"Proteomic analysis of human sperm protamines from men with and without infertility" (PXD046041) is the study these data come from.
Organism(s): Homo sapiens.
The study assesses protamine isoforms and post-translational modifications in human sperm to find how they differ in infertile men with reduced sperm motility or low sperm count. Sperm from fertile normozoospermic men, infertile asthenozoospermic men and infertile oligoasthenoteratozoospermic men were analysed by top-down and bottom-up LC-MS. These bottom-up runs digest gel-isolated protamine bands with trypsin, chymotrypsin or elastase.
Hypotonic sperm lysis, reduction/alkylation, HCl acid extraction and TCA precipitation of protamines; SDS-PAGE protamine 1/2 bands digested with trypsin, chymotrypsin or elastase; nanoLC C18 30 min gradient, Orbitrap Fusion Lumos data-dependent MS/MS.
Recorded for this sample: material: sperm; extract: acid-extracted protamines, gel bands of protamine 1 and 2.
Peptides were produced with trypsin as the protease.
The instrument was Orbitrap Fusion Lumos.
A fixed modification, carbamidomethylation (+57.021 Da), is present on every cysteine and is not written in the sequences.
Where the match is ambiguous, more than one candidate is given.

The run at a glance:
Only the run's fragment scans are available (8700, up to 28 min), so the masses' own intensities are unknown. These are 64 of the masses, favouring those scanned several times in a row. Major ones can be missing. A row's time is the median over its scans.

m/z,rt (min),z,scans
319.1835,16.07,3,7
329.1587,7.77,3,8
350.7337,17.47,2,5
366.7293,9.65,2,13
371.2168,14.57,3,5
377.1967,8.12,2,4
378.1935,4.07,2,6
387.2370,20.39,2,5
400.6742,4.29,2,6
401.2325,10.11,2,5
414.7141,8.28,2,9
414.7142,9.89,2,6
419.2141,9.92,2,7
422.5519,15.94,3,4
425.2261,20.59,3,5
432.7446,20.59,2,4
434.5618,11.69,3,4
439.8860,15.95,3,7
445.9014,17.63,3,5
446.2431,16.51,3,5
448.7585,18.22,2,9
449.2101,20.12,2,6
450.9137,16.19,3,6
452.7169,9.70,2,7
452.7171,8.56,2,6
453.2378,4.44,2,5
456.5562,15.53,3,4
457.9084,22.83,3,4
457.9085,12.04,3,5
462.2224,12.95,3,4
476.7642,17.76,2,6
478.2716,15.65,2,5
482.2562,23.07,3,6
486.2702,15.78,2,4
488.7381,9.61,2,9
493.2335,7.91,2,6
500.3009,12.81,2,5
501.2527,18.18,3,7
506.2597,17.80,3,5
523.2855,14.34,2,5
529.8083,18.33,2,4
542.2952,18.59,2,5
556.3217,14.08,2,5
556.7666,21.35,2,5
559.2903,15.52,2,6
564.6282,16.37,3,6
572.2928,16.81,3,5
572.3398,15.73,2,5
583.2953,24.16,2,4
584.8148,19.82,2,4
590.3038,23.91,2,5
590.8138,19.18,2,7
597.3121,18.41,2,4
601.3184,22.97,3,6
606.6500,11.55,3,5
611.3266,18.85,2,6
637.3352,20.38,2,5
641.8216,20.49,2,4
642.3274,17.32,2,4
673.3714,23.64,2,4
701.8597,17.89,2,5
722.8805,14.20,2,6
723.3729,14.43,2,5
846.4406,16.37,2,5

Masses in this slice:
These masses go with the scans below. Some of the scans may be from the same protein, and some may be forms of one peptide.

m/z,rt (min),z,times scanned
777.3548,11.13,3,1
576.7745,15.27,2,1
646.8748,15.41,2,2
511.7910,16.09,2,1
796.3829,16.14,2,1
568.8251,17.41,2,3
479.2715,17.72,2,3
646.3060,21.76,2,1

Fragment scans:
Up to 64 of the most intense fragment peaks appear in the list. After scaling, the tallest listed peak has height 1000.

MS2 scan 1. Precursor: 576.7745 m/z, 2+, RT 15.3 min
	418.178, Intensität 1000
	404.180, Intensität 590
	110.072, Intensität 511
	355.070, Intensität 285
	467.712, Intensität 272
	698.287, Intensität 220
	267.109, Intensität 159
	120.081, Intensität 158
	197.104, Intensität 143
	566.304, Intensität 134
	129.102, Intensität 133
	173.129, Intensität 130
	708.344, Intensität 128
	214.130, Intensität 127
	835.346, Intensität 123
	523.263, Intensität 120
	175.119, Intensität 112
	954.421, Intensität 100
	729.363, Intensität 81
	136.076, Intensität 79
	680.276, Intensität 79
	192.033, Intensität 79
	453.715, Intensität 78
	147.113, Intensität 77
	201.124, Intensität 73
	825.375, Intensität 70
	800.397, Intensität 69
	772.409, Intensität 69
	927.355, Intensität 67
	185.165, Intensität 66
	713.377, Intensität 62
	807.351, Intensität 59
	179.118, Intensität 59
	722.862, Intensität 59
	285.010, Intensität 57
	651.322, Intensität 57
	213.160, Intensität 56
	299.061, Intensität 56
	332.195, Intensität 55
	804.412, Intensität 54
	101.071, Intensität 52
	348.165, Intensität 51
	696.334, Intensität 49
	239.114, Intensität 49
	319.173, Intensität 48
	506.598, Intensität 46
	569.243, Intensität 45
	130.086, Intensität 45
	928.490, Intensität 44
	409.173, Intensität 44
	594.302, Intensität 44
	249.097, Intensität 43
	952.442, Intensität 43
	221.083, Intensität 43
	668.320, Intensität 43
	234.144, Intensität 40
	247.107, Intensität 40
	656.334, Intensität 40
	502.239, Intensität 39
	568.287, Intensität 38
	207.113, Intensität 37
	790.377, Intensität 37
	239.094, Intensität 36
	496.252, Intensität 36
Assignments: b2 +HE 267.109 | b6 698.287 | b7 +H 835.346 | b7²⁺ 418.178 | b8²⁺ +V 467.712 | y2-H2O 201.124 | b2-H2O 249.097 | b6-H2O 680.276 | b7-H2O²⁺ 409.173 | a2 239.114 | a7 807.351 | imm(H) 110.072
First choice: HETWSGHVIS (0.25)
From: Calcium-regulated heat-stable protein 1 (CARHSP1, Q9Y2V2), if the peptide is right

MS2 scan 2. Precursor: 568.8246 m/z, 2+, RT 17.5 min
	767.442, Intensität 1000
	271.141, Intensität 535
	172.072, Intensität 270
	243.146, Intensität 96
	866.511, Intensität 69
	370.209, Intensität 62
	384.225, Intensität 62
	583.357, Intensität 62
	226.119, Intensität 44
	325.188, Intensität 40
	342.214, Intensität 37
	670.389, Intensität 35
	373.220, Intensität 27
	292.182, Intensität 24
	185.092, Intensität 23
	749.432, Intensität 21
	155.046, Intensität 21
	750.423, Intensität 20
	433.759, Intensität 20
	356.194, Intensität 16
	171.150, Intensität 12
Assignments: y3 +PTR 373.220 | y5 +PL 583.357 | y5²⁺ 292.182 | y6 +S 670.389 | y7 +P 767.442 | y7²⁺ 384.225 | y8 +V 866.511 | y8²⁺ 433.759 | b2 +GN 172.072 | b3 +V 271.141 | b4 +V 370.209 | y3-NH3 356.194 | y7-H2O 749.432 | y7-NH3 750.423 | b2-NH3 155.046 | a3 243.146 | a4 342.214 | internal-PS 185.092
First choice: GNVVPSPLPTR (0.99)
From: Calcium-regulated heat-stable protein 1 (CARHSP1, Q9Y2V2)

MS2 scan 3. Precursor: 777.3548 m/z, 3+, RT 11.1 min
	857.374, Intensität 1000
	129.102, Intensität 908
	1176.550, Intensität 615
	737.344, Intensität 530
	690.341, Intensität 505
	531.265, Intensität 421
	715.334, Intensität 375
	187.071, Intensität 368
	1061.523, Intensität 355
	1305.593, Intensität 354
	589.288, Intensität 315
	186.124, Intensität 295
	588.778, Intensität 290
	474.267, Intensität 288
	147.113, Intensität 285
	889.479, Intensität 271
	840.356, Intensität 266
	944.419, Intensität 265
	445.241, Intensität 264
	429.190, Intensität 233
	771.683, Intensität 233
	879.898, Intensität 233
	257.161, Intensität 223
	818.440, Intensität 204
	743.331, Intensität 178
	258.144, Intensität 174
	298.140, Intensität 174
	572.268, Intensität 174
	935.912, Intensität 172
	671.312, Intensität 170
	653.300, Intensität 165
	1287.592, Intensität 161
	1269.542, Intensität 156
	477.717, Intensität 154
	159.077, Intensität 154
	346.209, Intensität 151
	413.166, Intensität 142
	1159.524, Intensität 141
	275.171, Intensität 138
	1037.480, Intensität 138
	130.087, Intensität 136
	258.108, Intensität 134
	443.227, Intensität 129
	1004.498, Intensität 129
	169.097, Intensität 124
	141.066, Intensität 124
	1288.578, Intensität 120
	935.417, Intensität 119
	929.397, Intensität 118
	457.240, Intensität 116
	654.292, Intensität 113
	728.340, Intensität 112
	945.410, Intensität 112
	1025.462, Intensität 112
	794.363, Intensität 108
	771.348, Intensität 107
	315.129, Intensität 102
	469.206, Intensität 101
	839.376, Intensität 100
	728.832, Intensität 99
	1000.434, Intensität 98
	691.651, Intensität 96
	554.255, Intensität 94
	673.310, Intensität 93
Assignments: y1 +K 147.113 | y2 +Q 275.171 | y3 +A 346.209 | y4 +Q 474.267 | y5 +D 589.288 | y6 +T 690.341 | y7 +K 818.440 | y8 +A 889.479 | y8²⁺ 445.241 | y9 +D 1004.498 | y10 +G 1061.523 | y10²⁺ 531.265 | y11 +N(+0.98) 1176.550 | y11²⁺ 588.778 | y12 +E 1305.593 | y12²⁺ 653.300 | y14²⁺ +PA 737.344 | y15²⁺ +N 794.363 | y17²⁺ +GN 879.898 | y18²⁺ +E 944.419 | y20³⁺ +GK 691.651 | b2 +AD 187.071 | b3 +A 258.108 | b4 +G 315.129 | b5 +K 443.227 | b6 +E 572.268 | b8 +GN 743.331 | b9 +N 857.374 | b9²⁺ 429.190 | b10²⁺ +P 477.717 | b11 +A 1025.462 | b13 +EN(+0.98) 1269.542 | y1-H2O 129.102 | y1-NH3 130.087 | y2-H2O 257.161 | y2-NH3 258.144 | y4-NH3 457.240 | y6-NH3 673.310 | y11-NH3 1159.524 | y12-H2O 1287.592 | y14-H2O²⁺ 728.340 | y14-NH3²⁺ 728.832 | y18-H2O²⁺ 935.417 | y18-NH3²⁺ 935.912 | b6-H2O 554.255 | b9-NH3 840.356 | b10-NH3²⁺ 469.206 | a2 159.077 | a8 715.334 | p-H2O³⁺ 771.348 | p-NH3³⁺ 771.683 | internal-PA 169.097 | internal-GK 186.124 | internal-PAE 298.140 | internal-PAEN(+0.98) 413.166
First choice: ADAGKEGNNPAEN(+0.98)GDAKTDQAQK (0.99)
From: Non-histone chromosomal protein HMG-17 (HMGN2, P05204)

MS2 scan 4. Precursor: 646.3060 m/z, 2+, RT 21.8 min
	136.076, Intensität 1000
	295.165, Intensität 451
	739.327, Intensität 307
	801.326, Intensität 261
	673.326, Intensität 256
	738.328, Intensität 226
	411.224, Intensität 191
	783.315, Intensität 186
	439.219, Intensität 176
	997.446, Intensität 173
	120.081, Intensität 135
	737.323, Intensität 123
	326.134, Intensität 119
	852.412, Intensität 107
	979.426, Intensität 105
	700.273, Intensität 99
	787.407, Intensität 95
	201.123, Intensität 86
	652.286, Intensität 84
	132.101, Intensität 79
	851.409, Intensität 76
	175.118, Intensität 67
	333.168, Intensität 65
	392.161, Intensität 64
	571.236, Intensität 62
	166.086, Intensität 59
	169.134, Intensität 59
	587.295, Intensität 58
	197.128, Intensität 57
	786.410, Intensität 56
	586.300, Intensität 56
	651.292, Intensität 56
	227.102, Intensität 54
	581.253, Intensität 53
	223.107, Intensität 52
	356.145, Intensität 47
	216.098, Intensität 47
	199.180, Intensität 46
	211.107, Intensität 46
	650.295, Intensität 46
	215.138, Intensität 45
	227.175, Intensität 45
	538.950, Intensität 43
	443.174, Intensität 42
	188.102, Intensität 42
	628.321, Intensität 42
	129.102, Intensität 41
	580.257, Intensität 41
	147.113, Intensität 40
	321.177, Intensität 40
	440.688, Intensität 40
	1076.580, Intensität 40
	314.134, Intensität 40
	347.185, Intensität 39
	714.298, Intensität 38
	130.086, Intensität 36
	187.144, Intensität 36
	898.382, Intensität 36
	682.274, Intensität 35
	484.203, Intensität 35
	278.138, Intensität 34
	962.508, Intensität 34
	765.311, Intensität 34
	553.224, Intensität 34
Assignments: y1 +L 132.101 | y2 +Y 295.165 | b3 +SPE 314.134 | b4 +E 443.174 | b6 +GA 571.236 | b7 +E 700.273 | b8 +T 801.326 | b9 +P 898.382 | b10 +V 997.446 | b6-H2O 553.224 | b7-H2O 682.274 | b8-H2O 783.315 | internal-PV-CO 169.134 | internal-PV 197.128 | internal-PE 227.102 | internal-PEE 356.145 | internal-PEEGA 484.203 | imm(Y) 136.076
First choice: SPEEGAETPVYL (0.99)
From: Carbonyl reductase [NADPH] 1 (CBR1, P16152)

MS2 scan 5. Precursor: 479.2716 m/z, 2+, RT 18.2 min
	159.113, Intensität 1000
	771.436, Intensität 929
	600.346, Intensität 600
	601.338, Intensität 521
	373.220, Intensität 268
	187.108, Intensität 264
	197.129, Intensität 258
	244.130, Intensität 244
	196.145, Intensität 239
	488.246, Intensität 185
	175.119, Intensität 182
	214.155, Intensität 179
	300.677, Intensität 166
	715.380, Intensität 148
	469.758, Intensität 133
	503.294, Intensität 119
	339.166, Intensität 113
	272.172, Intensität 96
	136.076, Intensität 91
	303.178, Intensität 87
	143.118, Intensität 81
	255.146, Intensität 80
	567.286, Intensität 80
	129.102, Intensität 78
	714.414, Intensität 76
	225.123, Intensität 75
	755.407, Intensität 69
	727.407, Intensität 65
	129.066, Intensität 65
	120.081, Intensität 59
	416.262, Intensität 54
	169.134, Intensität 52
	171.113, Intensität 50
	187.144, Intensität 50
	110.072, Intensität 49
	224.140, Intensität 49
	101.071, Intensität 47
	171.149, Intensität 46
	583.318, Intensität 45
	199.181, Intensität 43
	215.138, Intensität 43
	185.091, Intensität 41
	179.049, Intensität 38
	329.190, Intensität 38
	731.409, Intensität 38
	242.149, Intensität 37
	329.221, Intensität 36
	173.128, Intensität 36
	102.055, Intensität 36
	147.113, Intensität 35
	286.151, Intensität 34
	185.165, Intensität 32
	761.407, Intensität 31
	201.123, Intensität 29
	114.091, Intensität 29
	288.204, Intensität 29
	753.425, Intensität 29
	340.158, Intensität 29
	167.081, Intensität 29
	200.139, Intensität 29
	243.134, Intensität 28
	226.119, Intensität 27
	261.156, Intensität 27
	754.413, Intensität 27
Assignments: y1 +R 175.119 | y2 +P 272.172 | y3 +T 373.220 | y4 +D 488.246 | y6 +LL 714.414 | y7 +G 771.436 | b2 +SV 187.108 | b3 +G 244.130 | y2-NH3 255.146 | y5-H2O 583.318 | y7-H2O 753.425 | y7-NH3 754.413 | b3-H2O 226.119 | a2 159.113 | internal-GL-CO 143.118 | internal-GL 171.113
First choice: SVGLLDTPR (0.99)
From: Calcium-regulated heat-stable protein 1 (CARHSP1, Q9Y2V2)

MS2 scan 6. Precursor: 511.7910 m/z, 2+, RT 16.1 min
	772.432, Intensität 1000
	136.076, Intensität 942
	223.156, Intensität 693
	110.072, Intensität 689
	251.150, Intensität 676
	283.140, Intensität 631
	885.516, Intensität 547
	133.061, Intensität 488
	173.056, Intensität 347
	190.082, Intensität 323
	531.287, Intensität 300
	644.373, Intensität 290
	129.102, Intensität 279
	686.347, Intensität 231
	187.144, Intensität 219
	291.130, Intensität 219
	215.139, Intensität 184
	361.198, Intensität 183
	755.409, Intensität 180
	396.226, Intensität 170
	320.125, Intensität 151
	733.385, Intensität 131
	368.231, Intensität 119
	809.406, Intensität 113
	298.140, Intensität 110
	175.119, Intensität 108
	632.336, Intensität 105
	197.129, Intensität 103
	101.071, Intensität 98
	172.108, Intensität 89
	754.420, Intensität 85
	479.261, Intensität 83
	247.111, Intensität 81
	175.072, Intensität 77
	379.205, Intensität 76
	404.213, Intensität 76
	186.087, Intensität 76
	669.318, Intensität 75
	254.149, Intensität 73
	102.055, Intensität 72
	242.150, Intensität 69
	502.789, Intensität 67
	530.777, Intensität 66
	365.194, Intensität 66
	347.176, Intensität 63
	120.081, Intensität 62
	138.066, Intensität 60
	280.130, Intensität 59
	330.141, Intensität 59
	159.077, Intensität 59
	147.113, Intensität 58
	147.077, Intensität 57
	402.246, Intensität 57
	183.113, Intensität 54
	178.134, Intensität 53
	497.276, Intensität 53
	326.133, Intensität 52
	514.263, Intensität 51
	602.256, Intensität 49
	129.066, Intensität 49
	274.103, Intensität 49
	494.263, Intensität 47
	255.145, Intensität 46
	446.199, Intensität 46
Assignments: y5 531.287 | y6 +L 644.373 | y7 +Q 772.432 | y8 +L 885.516 | b2 +HL 251.150 | b3 +Q 379.205 | y2-H2O 173.056 | y3-NH3 330.141 | y5-NH3 514.263 | y7-H2O 754.420 | y7-NH3 755.409 | b3-H2O 361.198 | a2 223.156 | p-H2O²⁺ 502.789 | internal-LQ 242.150 | imm(Q) 101.071 | imm(H) 110.072
First choice: HLQLAIRGD (0.99)
From: Histone H2A.Z (H2AZ1, P0C0S5) (or a close relative)

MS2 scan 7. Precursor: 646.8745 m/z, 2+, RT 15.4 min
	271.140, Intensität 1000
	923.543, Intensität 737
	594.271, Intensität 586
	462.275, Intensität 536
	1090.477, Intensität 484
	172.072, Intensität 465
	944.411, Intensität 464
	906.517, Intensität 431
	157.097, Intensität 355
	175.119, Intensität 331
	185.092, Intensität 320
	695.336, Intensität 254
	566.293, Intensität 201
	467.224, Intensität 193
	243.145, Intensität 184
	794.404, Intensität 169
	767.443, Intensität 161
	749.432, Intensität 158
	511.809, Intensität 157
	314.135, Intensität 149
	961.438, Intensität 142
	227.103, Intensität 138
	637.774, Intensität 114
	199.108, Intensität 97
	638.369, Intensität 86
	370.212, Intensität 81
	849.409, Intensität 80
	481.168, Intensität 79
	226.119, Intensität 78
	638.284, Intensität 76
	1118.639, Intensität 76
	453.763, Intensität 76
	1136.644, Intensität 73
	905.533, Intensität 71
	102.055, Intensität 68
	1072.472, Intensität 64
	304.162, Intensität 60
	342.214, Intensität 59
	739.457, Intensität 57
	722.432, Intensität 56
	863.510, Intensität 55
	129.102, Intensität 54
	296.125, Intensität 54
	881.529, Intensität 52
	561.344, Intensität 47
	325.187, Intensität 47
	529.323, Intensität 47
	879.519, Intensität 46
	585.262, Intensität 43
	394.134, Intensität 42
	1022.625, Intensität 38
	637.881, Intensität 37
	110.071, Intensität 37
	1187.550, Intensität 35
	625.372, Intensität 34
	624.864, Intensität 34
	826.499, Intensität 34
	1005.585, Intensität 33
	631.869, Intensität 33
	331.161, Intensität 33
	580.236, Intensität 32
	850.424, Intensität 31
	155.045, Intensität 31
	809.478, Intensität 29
Compared with scan 2, the neutral mass is about 156.10 Da heavier. The peaks in common include that scan's b2, b3 and b4. Moved by the same mass, divided by the ion's charge: that scan's y3 to 529.323 (y4 here), y5 to 739.457 (y6 here), y7 to 923.543 (y8 here), y7²⁺ to 462.275 (y8²⁺ here), y8²⁺ to 511.809 (y9²⁺ here).
Assignments: y1 +R 175.119 | y4 +PTR 529.323 | y6 +PL 739.457 | y8 +PS 923.543 | y8²⁺ 462.275 | y9²⁺ +V 511.809 | y10²⁺ +V 561.344 | b2 +GN 172.072 | b3 +V 271.140 | b4 +V 370.212 | b11 1118.639 | y6-NH3 722.432 | y8-H2O 905.533 | y8-NH3 906.517 | y8-NH3²⁺ 453.763 | y9-NH3 1005.585 | b2-NH3 155.045 | a3 243.145 | a4 342.214 | p-NH3²⁺ 638.369 | internal-PS-CO 157.097 | internal-PS 185.092 | internal-PT 199.108
First choice: GNVVPSPLPTRR (0.99)
From: Calcium-regulated heat-stable protein 1 (CARHSP1, Q9Y2V2)

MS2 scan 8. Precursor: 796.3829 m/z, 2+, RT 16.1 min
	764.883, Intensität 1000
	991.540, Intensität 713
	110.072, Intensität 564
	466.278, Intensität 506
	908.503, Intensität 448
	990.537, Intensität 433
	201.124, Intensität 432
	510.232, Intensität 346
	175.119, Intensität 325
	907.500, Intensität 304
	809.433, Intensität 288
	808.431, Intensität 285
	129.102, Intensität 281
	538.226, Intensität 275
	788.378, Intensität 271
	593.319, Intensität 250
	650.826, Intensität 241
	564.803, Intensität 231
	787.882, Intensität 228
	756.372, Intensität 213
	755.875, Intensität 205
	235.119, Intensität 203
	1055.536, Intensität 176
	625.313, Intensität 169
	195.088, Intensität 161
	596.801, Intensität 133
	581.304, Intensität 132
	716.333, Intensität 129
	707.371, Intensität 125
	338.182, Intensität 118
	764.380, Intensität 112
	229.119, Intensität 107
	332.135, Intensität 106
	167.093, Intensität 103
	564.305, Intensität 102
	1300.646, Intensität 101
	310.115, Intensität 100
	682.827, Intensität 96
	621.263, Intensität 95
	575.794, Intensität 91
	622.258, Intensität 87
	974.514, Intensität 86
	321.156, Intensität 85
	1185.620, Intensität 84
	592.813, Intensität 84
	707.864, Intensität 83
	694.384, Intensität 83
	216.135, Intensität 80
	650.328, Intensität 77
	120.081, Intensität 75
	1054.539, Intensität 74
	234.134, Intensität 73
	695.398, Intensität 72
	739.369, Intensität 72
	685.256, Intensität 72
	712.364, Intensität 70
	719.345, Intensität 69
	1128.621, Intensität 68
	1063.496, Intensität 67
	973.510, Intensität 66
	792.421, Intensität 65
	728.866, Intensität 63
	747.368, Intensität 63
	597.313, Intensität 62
Assignments: y1 +R 175.119 | y2 +Y 338.182 | y3 +K 466.278 | y4 +D 581.304 | y5 +L 694.384 | y6 +N 808.431 | y7 +V 907.500 | y8 +M(+15.99) 1054.539 | b2 +DI 229.119 | b5 +DGH 538.226 | b6 +M(+15.99) 685.256 | y2-NH3 321.156 | y8-CH4SO 990.537 | b6-CH4SO 621.263 | a2 201.124 | a5 510.232 | p-CH4SO²⁺ 764.380 | internal-DGH 310.115 | imm(H) 110.072 | y6 13C 809.433
First choice: DIDGHM(+15.99)VNLDKYR (0.99)
From: Phospholipid hydroperoxide glutathione peroxidase GPX4 (GPX4, P36969)

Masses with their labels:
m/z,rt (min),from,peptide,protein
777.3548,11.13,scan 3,ADAGKEGNNPAEN(+0.98)GDAKTDQAQK,HMGN2
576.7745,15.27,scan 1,HETWSGHVIS (only a guess),"CARHSP1, if the peptide is right"
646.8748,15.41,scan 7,GNVVPSPLPTRR,CARHSP1
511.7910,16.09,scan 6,HLQLAIRGD,H2AZ1 (or a close relative)
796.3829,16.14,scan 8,DIDGHM(+15.99)VNLDKYR,GPX4
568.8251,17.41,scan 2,GNVVPSPLPTR,CARHSP1
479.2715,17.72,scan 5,SVGLLDTPR,CARHSP1
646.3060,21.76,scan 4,SPEEGAETPVYL,CBR1

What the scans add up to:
- Scans 2, 5 and 7: 3 peptides of Calcium-regulated heat-stable protein 1 (CARHSP1, Q9Y2V2). These scans cover residues 17-25 and 36-47 of its 147 residues. Scan 1 may belong here too.